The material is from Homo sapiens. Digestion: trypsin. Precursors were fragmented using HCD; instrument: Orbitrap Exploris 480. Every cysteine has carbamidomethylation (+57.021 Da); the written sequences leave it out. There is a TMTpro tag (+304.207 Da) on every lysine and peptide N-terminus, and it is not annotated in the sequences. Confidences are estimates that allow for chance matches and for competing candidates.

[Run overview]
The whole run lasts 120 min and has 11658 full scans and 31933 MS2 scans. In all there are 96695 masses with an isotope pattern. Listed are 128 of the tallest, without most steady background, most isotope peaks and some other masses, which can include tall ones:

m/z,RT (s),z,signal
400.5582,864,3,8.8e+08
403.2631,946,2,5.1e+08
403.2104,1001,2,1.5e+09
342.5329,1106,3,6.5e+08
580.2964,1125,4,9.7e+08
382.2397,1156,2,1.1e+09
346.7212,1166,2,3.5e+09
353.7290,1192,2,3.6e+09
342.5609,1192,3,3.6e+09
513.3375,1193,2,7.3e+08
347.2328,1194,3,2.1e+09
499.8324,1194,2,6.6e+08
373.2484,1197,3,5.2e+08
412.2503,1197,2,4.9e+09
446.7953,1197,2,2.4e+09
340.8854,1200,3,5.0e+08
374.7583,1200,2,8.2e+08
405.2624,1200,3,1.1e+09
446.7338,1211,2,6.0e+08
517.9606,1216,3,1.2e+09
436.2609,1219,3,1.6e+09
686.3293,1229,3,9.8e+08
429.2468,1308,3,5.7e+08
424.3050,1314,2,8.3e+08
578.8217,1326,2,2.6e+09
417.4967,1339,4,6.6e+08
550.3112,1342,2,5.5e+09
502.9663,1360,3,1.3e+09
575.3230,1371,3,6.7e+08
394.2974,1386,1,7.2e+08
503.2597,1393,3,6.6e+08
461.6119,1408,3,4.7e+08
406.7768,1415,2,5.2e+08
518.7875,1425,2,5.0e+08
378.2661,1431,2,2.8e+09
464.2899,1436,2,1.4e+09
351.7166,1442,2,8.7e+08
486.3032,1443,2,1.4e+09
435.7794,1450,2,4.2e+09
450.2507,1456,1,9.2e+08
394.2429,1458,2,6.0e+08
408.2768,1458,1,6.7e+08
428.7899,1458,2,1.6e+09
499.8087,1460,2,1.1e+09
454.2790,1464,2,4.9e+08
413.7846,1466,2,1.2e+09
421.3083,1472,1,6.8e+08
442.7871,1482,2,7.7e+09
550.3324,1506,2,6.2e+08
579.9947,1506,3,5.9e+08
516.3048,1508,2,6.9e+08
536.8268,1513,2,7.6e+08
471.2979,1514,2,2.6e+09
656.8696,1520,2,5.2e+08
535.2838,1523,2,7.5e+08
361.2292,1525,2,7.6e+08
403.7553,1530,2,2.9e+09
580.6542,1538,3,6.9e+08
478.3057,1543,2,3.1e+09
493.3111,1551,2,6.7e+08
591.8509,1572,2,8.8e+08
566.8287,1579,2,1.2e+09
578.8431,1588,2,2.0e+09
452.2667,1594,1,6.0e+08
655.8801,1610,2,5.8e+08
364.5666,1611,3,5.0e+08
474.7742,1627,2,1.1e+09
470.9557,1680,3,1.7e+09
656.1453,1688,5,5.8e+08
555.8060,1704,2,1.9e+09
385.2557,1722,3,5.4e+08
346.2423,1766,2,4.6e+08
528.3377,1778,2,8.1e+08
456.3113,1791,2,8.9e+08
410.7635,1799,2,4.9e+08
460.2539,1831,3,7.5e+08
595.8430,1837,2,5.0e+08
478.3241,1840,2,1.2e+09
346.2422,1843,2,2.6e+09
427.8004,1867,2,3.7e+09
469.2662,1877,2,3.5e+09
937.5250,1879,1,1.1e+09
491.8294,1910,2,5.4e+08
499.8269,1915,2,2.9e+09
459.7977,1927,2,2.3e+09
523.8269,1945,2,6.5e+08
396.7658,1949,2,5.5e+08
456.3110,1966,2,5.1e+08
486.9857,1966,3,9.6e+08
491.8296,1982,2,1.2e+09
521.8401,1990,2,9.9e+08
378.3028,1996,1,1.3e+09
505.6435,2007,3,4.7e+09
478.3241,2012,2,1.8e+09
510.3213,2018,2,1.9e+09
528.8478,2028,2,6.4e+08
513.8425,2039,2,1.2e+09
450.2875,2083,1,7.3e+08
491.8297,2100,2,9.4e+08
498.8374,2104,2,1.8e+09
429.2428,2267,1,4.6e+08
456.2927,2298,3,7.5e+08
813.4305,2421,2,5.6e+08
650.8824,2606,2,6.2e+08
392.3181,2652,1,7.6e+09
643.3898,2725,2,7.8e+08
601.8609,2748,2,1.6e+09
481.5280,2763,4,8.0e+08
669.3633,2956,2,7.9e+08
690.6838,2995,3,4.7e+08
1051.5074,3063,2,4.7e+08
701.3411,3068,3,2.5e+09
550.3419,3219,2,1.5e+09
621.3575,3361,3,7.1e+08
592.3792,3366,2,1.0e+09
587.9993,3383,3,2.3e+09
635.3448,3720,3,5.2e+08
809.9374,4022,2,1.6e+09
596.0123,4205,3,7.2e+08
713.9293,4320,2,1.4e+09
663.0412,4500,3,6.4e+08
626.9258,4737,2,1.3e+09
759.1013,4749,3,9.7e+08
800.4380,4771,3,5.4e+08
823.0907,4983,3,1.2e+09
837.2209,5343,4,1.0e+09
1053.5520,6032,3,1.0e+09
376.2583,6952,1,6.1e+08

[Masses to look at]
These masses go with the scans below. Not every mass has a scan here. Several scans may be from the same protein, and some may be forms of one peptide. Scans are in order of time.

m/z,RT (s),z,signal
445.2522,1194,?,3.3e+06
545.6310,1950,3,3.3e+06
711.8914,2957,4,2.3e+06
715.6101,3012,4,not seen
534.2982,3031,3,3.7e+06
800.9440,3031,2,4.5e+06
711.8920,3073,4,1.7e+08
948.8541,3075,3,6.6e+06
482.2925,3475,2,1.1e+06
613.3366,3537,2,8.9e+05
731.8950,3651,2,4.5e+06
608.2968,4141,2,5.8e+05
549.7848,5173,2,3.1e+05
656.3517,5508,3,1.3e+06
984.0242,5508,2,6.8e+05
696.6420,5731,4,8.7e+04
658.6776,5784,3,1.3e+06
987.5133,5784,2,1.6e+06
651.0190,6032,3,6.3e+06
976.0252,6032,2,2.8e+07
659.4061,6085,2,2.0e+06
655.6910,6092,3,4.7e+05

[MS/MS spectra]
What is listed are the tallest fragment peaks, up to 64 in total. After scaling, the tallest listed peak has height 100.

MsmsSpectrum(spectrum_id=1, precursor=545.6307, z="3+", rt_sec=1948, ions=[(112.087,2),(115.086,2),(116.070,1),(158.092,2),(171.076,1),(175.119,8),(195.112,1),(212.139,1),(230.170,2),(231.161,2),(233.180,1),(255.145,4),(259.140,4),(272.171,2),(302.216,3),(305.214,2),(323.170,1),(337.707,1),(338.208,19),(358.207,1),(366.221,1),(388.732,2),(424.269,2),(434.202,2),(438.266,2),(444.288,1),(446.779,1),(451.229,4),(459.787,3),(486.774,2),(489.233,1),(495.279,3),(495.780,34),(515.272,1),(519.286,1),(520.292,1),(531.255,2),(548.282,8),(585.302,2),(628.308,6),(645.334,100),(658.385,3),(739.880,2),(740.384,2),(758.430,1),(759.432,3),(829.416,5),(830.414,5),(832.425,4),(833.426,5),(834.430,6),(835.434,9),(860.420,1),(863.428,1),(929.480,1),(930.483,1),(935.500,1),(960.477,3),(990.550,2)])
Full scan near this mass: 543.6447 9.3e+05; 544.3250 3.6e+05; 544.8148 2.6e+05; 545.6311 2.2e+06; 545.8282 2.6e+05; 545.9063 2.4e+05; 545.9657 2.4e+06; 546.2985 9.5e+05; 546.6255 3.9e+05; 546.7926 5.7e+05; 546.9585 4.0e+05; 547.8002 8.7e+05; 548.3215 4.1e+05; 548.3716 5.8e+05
Labelled peaks: none made
Leading candidate: unidentified

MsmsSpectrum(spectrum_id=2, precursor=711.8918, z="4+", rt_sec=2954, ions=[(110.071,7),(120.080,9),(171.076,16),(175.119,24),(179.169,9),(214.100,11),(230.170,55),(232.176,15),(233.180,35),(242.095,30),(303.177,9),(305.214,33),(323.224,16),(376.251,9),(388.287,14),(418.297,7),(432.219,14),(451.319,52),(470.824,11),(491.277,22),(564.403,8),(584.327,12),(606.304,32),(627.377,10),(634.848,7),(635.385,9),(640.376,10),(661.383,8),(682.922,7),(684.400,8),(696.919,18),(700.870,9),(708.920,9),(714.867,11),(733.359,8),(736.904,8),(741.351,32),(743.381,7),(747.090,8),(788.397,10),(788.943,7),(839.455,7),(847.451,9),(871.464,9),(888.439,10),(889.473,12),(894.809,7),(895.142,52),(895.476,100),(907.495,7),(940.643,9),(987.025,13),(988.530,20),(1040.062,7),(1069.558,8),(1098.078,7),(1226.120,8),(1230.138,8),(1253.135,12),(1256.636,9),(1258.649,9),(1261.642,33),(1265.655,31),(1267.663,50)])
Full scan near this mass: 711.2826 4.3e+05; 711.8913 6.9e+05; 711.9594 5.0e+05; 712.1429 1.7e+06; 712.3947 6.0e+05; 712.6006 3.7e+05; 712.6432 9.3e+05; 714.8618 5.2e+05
Labelled peaks:
immonium F	120.080
whole tag	305.214
b1	376.251
y1	451.319
y3++	470.824
b2	491.277
b5++	584.327
b3	606.304
b6++	634.848
y6++	635.385
y7++	708.920
b7++	714.867
y11+++	747.090
b8++	788.397
y9++	839.455
b10++	888.439
y3	940.643
Leading candidate: ADDKETCFAEEGKK (confident, 99%)
Protein: Albumin (ALB, P02768)

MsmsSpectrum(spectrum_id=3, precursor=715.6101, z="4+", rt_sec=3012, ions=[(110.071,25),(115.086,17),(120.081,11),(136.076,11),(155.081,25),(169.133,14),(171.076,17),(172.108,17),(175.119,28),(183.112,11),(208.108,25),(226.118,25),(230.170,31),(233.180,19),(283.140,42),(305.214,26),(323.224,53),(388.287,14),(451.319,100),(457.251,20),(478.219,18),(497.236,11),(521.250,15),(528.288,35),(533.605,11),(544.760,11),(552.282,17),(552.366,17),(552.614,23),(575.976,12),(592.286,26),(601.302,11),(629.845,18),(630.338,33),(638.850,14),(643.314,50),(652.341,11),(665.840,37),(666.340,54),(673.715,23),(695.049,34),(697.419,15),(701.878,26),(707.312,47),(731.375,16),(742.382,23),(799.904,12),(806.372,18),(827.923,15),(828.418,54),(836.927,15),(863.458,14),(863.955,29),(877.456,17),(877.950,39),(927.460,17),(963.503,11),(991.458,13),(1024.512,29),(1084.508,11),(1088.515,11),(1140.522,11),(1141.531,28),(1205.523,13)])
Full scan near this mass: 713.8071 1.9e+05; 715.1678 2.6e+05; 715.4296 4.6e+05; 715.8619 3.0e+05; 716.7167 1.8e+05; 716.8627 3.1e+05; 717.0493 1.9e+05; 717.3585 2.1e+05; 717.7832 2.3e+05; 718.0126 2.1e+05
Labelled peaks:
immonium H	110.071
immonium F	120.081
y1	175.119
internal PGQ	283.140
whole tag	305.214
y5-CH4SO	457.251
internal PGQVD	497.236
y5	521.250
y6-CH4SO	528.288
y11++	544.760
y6	592.286
b8-H2O++	629.845
b8-NH3++	630.338
b8++	638.850
y7-CH4SO	643.314
y7	707.312
b9-NH3++	731.375
y8-CH4SO	742.382
b10-NH3++	799.904
b11-H2O++	827.923
b11-NH3++	828.418
b11++	836.927
b12-H2O++	877.456
b12-NH3++	877.950
y10-CH4SO	927.460
b14++	963.503
y10	991.458
y11-CH4SO	1024.512
y11	1088.515
Leading candidate: QPQFISRDW(ox)HGVPGQVDAAM(ox)AGR (doubtful, 30%) or QP(ox)QFISRDWHGVPGQVDAAM(ox)AGR (doubtful, 5%) or anything else (leaning, 65%)
The site of the modification is ambiguous.
Protein: Vitronectin (VTN, P04004), if the peptide is right

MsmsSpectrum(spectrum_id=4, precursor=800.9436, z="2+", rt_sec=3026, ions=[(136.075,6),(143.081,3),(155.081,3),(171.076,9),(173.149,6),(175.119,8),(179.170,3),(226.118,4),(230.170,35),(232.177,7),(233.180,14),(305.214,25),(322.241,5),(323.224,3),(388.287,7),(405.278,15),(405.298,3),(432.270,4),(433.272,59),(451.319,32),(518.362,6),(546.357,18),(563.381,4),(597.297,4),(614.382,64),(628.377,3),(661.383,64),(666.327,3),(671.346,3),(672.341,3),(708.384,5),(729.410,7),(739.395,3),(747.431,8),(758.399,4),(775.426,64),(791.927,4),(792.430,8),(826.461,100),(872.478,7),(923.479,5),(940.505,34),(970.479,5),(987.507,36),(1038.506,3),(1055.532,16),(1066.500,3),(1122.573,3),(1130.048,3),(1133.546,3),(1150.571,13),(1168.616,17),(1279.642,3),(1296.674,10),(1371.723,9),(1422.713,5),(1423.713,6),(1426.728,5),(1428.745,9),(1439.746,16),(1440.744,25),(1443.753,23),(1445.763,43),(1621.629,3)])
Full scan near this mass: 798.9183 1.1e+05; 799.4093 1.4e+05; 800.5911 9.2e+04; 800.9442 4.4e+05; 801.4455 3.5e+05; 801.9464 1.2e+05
Labelled peaks:
immonium Y	136.075
whole tag	305.214
a1	405.278
b1	433.272
y1	451.319
a2	518.362
b2	546.357
y2	614.382
b3	661.383
y3	729.410
a4	747.431
b4-NH3	758.399
b4	775.426
prec-NH3++	792.430
y4	826.461
b5	872.478
y5-NH3	923.479
y5	940.505
b6-NH3	970.479
b6	987.507
y6-NH3	1038.506
y6	1055.532
a7	1122.573
b7-NH3	1133.546
b7	1150.571
y7	1168.616
Leading candidate: QIDNPDYK (confident, 99%)
Protein: Calreticulin (CALR, P27797)

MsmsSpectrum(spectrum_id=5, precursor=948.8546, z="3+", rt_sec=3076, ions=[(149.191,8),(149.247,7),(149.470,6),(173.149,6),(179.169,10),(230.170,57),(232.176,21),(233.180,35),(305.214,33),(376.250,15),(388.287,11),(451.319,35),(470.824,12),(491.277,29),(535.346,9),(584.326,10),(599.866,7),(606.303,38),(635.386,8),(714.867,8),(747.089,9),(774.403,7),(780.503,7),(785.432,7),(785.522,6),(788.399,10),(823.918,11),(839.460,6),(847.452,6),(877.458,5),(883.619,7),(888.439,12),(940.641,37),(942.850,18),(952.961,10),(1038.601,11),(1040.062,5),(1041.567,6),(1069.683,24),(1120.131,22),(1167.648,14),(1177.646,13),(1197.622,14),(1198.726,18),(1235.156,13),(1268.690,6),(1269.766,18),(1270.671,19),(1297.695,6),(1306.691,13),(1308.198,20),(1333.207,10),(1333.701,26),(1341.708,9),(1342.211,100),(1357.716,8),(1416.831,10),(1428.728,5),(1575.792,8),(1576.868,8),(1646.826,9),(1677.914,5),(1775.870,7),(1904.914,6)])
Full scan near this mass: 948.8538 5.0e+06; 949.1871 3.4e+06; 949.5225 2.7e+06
The same neutral mass as scan 2, in a different charge state, but 2 min later. The peaks in common include that scan's b8++, b10++, y1, y3, y3++, y6++, y9++ and y11+++.
Labelled peaks:
whole tag	305.214
b1	376.250
y1	451.319
y3++	470.824
b2	491.277
y4++	535.346
b5++	584.326
y5++	599.866
b3	606.303
y6++	635.386
b7++	714.867
y11+++	747.089
y12+++	785.432
b8++	788.399
b9++	823.918
y9++	839.460
y2	883.619
b10++	888.439
y3	940.641
prec-H2O+++	942.850
b11++	952.961
b4	1038.601
y4	1069.683
y11++	1120.131
b5	1167.648
y12++	1177.646
b13++	1197.622
y5	1198.726
y13++	1235.156
b6	1268.690
y6	1269.766
y7	1416.831
b7	1428.728
b8	1575.792
y8	1576.868
b9	1646.826
y9	1677.914
b10	1775.870
b11	1904.914
Leading candidate: ADDKETCFAEEGKK (confident, 99%)
Protein: Albumin (ALB, P02768)

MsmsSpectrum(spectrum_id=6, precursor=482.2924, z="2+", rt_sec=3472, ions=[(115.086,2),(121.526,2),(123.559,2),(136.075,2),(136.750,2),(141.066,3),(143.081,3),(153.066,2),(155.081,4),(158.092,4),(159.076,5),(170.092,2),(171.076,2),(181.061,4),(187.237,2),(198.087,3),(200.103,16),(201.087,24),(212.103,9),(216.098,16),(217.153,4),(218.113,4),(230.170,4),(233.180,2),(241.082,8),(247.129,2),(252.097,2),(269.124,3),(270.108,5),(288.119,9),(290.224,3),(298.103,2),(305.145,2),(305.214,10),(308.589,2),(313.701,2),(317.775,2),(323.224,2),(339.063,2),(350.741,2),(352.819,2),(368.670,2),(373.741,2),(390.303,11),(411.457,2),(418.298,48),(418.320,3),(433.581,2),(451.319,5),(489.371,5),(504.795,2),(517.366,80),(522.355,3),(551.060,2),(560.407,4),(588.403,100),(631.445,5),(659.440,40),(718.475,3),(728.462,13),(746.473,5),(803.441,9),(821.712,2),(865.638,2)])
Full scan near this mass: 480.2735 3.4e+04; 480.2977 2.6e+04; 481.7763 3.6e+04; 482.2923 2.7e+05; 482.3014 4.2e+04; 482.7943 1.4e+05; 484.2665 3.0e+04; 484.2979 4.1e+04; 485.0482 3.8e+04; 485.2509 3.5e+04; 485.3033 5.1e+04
Labelled peaks:
internal AA-CO	115.086
internal AS-H2O	141.066
internal AA	143.081
internal AS	159.076
internal SQ-H2O	198.087
y2-H2O	200.103
y2-NH3	201.087
internal SQ	216.098
y2	218.113
y3-NH3	288.119
y3	305.145
whole tag	305.214
a1	390.303
b1	418.298
a2	489.371
b2	517.366
a3	560.407
b3	588.403
a4	631.445
b4	659.440
a5	718.475
b5-H2O	728.462
b5	746.473
Leading candidate: LVAASQA (fairly confident, 95%)
Protein: Albumin (ALB, P02768)

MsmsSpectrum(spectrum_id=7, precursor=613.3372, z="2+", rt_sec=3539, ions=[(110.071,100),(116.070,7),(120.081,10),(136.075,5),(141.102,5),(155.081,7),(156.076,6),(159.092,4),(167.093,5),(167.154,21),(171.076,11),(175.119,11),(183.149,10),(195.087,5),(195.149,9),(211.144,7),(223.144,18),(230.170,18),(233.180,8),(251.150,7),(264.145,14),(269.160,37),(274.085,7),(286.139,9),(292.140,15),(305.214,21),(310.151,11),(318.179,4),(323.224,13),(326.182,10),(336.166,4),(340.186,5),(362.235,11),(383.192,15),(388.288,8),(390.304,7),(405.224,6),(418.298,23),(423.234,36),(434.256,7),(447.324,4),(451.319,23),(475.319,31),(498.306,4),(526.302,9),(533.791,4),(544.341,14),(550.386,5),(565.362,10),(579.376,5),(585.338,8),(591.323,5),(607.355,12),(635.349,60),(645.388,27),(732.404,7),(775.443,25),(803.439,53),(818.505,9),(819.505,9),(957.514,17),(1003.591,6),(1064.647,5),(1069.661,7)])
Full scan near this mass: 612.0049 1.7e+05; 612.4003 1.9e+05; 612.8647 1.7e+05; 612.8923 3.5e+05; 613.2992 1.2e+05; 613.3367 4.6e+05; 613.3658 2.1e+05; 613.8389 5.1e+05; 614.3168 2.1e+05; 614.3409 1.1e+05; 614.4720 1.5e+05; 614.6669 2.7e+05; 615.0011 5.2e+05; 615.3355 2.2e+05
Labelled peaks:
immonium H	110.071
internal PG	155.081
internal GH-CO	167.093
internal GH	195.087
y2-H2O	251.150
y2	269.160
internal PGH	292.140
whole tag	305.214
y3	326.182
a1	390.304
y4-H2O	405.224
b1	418.298
y4	423.234
a2	447.324
b2	475.319
y6	591.323
a3	607.355
b3	635.349
b4	732.404
a5	775.443
b5	803.439
b7	957.514
Leading candidate: LGCPAPGHL (confident, 99%)
Protein: Vitronectin (VTN, P04004)

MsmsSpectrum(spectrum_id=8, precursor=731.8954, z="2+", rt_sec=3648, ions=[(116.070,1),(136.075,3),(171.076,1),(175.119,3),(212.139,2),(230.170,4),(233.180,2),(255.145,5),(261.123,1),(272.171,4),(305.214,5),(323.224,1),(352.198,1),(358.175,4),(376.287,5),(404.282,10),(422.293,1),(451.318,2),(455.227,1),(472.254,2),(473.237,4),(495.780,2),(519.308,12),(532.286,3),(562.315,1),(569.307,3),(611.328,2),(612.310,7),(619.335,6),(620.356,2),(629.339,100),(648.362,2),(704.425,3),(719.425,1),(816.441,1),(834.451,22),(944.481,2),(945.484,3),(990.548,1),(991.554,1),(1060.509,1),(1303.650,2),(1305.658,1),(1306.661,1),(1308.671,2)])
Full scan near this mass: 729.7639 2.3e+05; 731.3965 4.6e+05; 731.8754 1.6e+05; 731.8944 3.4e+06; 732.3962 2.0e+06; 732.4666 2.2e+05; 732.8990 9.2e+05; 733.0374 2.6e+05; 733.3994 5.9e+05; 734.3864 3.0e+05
Labelled peaks:
immonium Y	136.075
y1	175.119
y2-NH3	255.145
internal PY	261.123
y2	272.171
whole tag	305.214
internal PPY	358.175
a1	376.287
b1	404.282
internal PPYP	455.227
b2	519.308
y4	532.286
y5-NH3	612.310
b3	620.356
y5	629.339
b4	719.425
b5-H2O	816.441
b5	834.451
y8	944.481
Leading candidate: VDTVDPPYPR (confident, 99%)
Protein: Vitronectin (VTN, P04004)

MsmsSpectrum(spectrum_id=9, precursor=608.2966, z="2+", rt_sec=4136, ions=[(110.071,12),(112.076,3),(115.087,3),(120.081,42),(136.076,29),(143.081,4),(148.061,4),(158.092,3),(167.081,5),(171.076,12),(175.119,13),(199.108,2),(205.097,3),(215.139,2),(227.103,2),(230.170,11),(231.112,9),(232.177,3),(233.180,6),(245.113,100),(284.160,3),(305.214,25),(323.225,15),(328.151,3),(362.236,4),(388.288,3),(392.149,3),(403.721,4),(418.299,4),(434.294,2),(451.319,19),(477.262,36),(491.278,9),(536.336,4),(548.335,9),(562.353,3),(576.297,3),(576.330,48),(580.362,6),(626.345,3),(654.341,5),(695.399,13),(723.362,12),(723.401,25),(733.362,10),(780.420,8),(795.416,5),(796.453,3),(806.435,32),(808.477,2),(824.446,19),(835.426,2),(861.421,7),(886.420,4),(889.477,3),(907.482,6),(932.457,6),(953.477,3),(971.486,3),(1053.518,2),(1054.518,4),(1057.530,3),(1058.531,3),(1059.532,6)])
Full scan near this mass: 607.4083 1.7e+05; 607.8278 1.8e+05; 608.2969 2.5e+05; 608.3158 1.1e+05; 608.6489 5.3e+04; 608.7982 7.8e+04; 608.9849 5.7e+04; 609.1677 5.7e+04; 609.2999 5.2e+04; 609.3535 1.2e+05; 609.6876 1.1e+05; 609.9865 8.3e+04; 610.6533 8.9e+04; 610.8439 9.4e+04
Labelled peaks:
immonium F	120.081
y1	148.061
y2-H2O	227.103
y2	245.113
whole tag	305.214
y3-CH4SO	328.151
b1	362.236
y3	392.149
b2	477.262
a3	548.335
prec-CH4SO++	576.297
b3	576.330
b4	723.401
a5	796.453
b5-H2O	806.435
b5	824.446
b6-CH4SO	907.482
b6-H2O	953.477
b6	971.486
Leading candidate: GDVFTM(ox)PE (confident, 99%)
Protein: Vitronectin (VTN, P04004)

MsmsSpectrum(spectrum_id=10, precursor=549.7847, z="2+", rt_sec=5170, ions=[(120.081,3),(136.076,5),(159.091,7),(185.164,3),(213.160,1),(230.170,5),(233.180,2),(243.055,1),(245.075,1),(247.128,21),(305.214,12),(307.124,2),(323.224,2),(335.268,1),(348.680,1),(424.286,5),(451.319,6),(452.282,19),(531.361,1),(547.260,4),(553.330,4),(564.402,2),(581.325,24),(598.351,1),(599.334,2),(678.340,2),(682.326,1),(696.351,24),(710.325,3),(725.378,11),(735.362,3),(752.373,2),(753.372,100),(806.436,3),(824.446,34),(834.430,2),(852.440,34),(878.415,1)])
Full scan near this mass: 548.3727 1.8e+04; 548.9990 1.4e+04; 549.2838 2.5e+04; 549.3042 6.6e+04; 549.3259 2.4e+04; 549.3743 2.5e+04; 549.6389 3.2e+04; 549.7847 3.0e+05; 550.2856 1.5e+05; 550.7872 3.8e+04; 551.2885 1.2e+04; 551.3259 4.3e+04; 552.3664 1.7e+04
Labelled peaks:
immonium F	120.081
internal VL-CO	185.164
internal VL	213.160
internal ED	245.075
y2	247.128
whole tag	305.214
a1	424.286
b1	452.282
a2	553.330
b2	581.325
b3-H2O	678.340
b3	696.351
a4	725.378
b4-H2O	735.362
b4	753.372
a5	824.446
b5-H2O	834.430
b5	852.440
Leading candidate: FEDGVLD (fairly confident, 95%)
Protein: Vitronectin (VTN, P04004)

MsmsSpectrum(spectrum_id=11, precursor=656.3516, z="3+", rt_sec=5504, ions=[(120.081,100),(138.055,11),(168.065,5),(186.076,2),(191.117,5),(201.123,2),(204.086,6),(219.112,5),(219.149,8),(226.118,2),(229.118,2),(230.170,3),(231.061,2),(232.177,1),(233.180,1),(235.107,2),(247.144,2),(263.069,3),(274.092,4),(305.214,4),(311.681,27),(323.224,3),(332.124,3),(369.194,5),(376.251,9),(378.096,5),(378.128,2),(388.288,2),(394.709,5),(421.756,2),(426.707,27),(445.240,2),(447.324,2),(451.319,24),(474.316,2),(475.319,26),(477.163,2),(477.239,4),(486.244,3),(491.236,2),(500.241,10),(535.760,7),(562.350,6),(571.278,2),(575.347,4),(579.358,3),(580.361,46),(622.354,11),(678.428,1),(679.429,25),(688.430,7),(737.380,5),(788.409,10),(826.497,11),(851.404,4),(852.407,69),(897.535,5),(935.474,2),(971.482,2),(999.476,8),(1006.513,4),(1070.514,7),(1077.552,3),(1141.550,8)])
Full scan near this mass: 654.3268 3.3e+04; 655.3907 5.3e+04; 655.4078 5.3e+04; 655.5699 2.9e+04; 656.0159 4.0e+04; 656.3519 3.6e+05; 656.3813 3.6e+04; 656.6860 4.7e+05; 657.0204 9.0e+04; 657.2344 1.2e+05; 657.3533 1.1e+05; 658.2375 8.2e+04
Labelled peaks:
immonium F	120.081
internal FA-CO	191.117
internal VE-CO	201.123
internal FA	219.112
internal FV-CO	219.149
internal VE	229.118
internal DD	231.061
internal FV	247.144
internal M(ox)D	263.069
whole tag	305.214
b1	376.251
internal M(ox)DD	378.096
internal DDF	378.128
a2	447.324
y1	451.319
b2	475.319
internal VM(ox)DD	477.163
y2-H2O	562.350
y2	580.361
b3	622.354
y3	679.429
b4	737.380
b5-CH4SO	788.409
y4	826.497
b5	852.407
y5	897.535
b6-CH4SO	935.474
a6	971.482
b6	999.476
b7-CH4SO	1006.513
b7	1070.514
b8-CH4SO	1077.552
b8	1141.550
Leading candidate: AVM(ox)DDFAAFVEK (confident, 99%)
Protein: Albumin (ALB, P02768)

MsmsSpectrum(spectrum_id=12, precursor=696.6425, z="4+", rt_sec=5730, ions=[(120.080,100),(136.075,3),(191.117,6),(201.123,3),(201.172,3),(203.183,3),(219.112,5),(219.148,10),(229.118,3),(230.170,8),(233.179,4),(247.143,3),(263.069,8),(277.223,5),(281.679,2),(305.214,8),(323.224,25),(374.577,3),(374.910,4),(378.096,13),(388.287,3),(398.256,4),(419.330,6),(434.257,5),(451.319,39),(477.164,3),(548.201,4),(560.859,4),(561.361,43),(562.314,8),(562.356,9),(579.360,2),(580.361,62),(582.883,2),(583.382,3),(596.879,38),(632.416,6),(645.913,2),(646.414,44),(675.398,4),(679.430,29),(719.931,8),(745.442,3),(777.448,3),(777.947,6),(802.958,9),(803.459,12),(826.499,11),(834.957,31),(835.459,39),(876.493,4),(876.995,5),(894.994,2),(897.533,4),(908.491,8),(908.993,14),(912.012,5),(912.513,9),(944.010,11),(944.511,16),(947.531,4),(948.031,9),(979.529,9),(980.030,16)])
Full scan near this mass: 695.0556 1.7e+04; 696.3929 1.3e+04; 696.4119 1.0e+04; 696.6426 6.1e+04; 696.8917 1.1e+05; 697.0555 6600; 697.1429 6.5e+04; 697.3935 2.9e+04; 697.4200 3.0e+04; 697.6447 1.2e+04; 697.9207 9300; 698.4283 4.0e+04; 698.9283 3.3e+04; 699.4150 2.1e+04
Labelled peaks: none made
Leading candidate: unidentified

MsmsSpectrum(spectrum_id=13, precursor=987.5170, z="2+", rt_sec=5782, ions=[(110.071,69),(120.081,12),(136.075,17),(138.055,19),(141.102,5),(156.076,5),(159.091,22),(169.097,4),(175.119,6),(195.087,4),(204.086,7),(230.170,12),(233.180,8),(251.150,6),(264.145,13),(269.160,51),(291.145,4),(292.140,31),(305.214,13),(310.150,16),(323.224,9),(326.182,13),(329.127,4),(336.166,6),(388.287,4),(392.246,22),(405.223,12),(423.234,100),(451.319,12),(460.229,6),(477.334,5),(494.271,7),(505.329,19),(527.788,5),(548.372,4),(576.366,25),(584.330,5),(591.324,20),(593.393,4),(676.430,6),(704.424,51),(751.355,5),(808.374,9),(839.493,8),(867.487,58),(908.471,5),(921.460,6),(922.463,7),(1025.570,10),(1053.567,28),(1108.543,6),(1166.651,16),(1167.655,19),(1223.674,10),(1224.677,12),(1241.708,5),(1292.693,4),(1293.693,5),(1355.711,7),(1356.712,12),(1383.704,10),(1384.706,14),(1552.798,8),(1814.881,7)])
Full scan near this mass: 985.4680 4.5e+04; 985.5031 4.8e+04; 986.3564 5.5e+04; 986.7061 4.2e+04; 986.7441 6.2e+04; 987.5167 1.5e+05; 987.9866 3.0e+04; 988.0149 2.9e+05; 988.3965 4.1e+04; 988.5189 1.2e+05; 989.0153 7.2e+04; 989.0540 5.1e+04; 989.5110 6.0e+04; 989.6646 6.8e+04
Compared with scan 7, the neutral mass is about 748.36 Da heavier. Shared peaks include that scan's y2, y3, y4 and y6. Moved by the same mass: that scan's b1 to 1166.651 (b7 here), b2 to 1223.674 (b8 here), b3 to 1383.704 (b9 here).
Labelled peaks:
immonium H	110.071
immonium Y	136.075
internal PA-CO	141.102
immonium W	159.091
internal PA	169.097
internal GH	195.087
y2-H2O	251.150
y2	269.160
internal PGH	292.140
whole tag	305.214
y3	326.182
internal CPA	329.127
b1	392.246
y4-H2O	405.223
y4	423.234
internal PAPGH	460.229
a2	477.334
y5	494.271
b2	505.329
a3	548.372
b3	576.366
y6	591.324
a4	676.430
b4	704.424
y7	751.355
y8	808.374
a5	839.493
b5	867.487
y9	921.460
a6	1025.570
b6	1053.567
b7	1166.651
b7 13C	1167.655
b8	1223.674
b8 13C	1224.677
a9	1355.711
a9 13C	1356.712
b9	1383.704
b9 13C	1384.706
Leading candidate: SIAQYWLGCPAPGHL (confident, 99%)
Protein: Vitronectin (VTN, P04004)

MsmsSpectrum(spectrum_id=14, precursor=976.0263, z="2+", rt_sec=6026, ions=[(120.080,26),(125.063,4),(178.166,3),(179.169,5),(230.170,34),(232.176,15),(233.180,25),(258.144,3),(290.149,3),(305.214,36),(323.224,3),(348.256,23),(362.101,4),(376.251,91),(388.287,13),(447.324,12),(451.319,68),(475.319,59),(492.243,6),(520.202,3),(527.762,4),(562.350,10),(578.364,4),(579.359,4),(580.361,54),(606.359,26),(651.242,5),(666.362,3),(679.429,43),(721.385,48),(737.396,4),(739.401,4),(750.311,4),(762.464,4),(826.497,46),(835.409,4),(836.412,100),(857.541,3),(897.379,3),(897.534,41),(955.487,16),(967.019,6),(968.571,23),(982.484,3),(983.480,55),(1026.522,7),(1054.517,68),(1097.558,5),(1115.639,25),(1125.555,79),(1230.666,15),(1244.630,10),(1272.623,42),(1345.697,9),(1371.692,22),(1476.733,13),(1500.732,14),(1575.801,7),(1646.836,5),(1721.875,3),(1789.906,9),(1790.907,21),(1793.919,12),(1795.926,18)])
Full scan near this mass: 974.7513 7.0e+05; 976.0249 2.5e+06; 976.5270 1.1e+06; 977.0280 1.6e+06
Against scan 11, the neutral mass is about 15.99 Da lighter. Recurring here: that scan's b1, b2, y1, y2, y3, y4 and y5. Shifted by that mass: scan 11's b3 to 606.359, b4 to 721.385, b5 to 836.412, b6 to 983.480, b7 to 1054.517.
Labelled peaks:
immonium F	120.080
internal FAA	290.149
whole tag	305.214
a1	348.256
internal MDD	362.101
b1	376.251
a2	447.324
y1	451.319
b2	475.319
y2-H2O	562.350
a3	578.364
y2	580.361
b3	606.359
y3	679.429
b4	721.385
y4	826.497
b5	836.412
y5	897.534
a6	955.487
prec-H2O++	967.019
y6	968.571
b6	983.480
a7	1026.522
b7	1054.517
a8	1097.558
y7	1115.639
b8	1125.555
y8	1230.666
a9	1244.630
b9	1272.623
y9	1345.697
b10	1371.692
y10	1476.733
b11	1500.732
y11	1575.801
Leading candidate: AVMDDFAAFVEK (confident, 99%)
Protein: Albumin (ALB, P02768)

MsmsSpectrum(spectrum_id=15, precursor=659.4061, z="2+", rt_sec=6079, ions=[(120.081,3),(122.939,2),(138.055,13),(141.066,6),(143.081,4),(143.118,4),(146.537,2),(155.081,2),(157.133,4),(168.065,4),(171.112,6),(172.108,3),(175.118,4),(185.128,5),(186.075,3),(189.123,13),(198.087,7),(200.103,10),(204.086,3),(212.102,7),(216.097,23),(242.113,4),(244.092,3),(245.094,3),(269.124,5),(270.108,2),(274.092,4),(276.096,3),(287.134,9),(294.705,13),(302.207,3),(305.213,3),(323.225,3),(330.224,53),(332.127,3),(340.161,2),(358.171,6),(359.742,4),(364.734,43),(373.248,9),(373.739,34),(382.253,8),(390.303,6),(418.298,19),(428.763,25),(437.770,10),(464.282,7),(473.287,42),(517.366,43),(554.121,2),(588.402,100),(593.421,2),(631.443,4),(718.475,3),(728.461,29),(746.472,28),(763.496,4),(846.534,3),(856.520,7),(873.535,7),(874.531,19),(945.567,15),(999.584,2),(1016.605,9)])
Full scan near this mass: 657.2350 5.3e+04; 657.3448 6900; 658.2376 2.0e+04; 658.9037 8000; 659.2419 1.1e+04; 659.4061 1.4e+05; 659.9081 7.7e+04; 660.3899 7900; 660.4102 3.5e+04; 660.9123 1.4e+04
Relative to scan 6, the neutral mass is about 354.23 Da heavier. Recurring here: that scan's b1, b2, b3 and b5.
Labelled peaks:
internal AA	143.081
internal AL-CO	157.133
y2-H2O	171.112
internal QA-CO	172.108
internal AL	185.128
y2	189.123
internal SQ-H2O	198.087
internal QA	200.103
internal SQ	216.097
internal ASQ-H2O	269.124
internal ASQ	287.134
y3	302.207
whole tag	305.213
internal AASQ	358.171
a1	390.303
b1	418.298
b2	517.366
b3	588.402
a5	718.475
b5-H2O	728.461
b5	746.472
a6	846.534
b6-H2O	856.520
b6	874.531
b7	945.567
b8-NH3	999.584
b8	1016.605
Leading candidate: LVAASQAALGL (confident, 99%)
Protein: Albumin (ALB, P02768)

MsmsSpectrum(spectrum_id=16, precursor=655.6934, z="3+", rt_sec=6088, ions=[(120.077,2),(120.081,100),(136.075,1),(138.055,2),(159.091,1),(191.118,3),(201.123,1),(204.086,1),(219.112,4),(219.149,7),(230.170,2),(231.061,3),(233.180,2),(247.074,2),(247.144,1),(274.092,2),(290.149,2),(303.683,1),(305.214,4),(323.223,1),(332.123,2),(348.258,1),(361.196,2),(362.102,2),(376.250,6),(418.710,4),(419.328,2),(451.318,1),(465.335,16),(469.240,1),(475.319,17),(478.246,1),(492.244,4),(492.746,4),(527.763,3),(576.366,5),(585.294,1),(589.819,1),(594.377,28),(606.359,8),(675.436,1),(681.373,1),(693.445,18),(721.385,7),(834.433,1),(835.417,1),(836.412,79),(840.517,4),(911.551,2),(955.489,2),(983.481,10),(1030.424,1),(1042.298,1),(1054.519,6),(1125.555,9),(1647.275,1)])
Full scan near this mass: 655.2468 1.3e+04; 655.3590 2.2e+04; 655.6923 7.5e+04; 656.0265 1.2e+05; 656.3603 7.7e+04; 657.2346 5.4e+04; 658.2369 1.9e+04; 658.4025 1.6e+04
Relative to scan 14, this peptide measures about 14.02 Da heavier. The peaks in common include scan 14's b2, b3, b4, b5, b6, b7, b8 and y1. Moved by the same mass: that scan's y2 to 594.377, y3 to 693.445, y4 to 840.517, y5 to 911.551.
Labelled peaks:
immonium F	120.081
internal FA-CO	191.118
internal FA	219.112
internal FV-CO	219.149
internal DD	231.061
internal MD	247.074
internal FV	247.144
internal FAA	290.149
whole tag	305.214
a1	348.258
internal MDD	362.102
b1	376.250
y1	451.318
b2	475.319
y2-H2O	576.366
y2	594.377
b3	606.359
y3-H2O	675.436
y3	693.445
b4	721.385
b5	836.412
y4	840.517
y5	911.551
a6	955.489
b6	983.481
b7	1054.519
b8	1125.555
Leading candidate: AVMDDFAAFVE(me)K (fairly confident, 90%)
Protein: Albumin (ALB, P02768)

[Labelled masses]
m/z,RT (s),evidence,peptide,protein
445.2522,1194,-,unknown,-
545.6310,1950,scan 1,unknown,-
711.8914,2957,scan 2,ADDKETCFAEEGKK,ALB
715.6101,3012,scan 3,QPQFISRDW(ox)HGVPGQVDAAM(ox)AGR (only a guess),"VTN, if the peptide is right"
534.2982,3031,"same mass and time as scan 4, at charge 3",QIDNPDYK,CALR
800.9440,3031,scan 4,QIDNPDYK,CALR
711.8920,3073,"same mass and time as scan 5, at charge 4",ADDKETCFAEEGKK,ALB
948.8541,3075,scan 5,ADDKETCFAEEGKK,ALB
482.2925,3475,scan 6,LVAASQA,ALB
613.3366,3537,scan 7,LGCPAPGHL,VTN
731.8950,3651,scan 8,VDTVDPPYPR,VTN
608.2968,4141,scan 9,GDVFTM(ox)PE,VTN
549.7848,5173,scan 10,FEDGVLD,VTN
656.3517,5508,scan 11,AVM(ox)DDFAAFVEK,ALB
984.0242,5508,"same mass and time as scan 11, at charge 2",AVM(ox)DDFAAFVEK,ALB
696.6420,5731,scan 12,unknown,-
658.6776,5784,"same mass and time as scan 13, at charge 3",SIAQYWLGCPAPGHL,VTN
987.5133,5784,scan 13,SIAQYWLGCPAPGHL,VTN
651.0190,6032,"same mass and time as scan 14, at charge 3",AVMDDFAAFVEK,ALB
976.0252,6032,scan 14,AVMDDFAAFVEK,ALB
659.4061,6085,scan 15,LVAASQAALGL,ALB
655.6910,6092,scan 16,AVMDDFAAFVE(me)K,ALB

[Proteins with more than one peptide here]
- Scans 2, 5, 6, 11, 14, 15 and 16: 4 peptides of Albumin (ALB, P02768). These scans cover residues 570-581 and 585-609 of its 609 residues.
- Scans 7, 8, 9, 10 and 13: 5 peptides of Vitronectin (VTN, P04004). These scans cover residues 65-72, 230-236 and 454-478 of its 478 residues. Scan 3 may belong here too.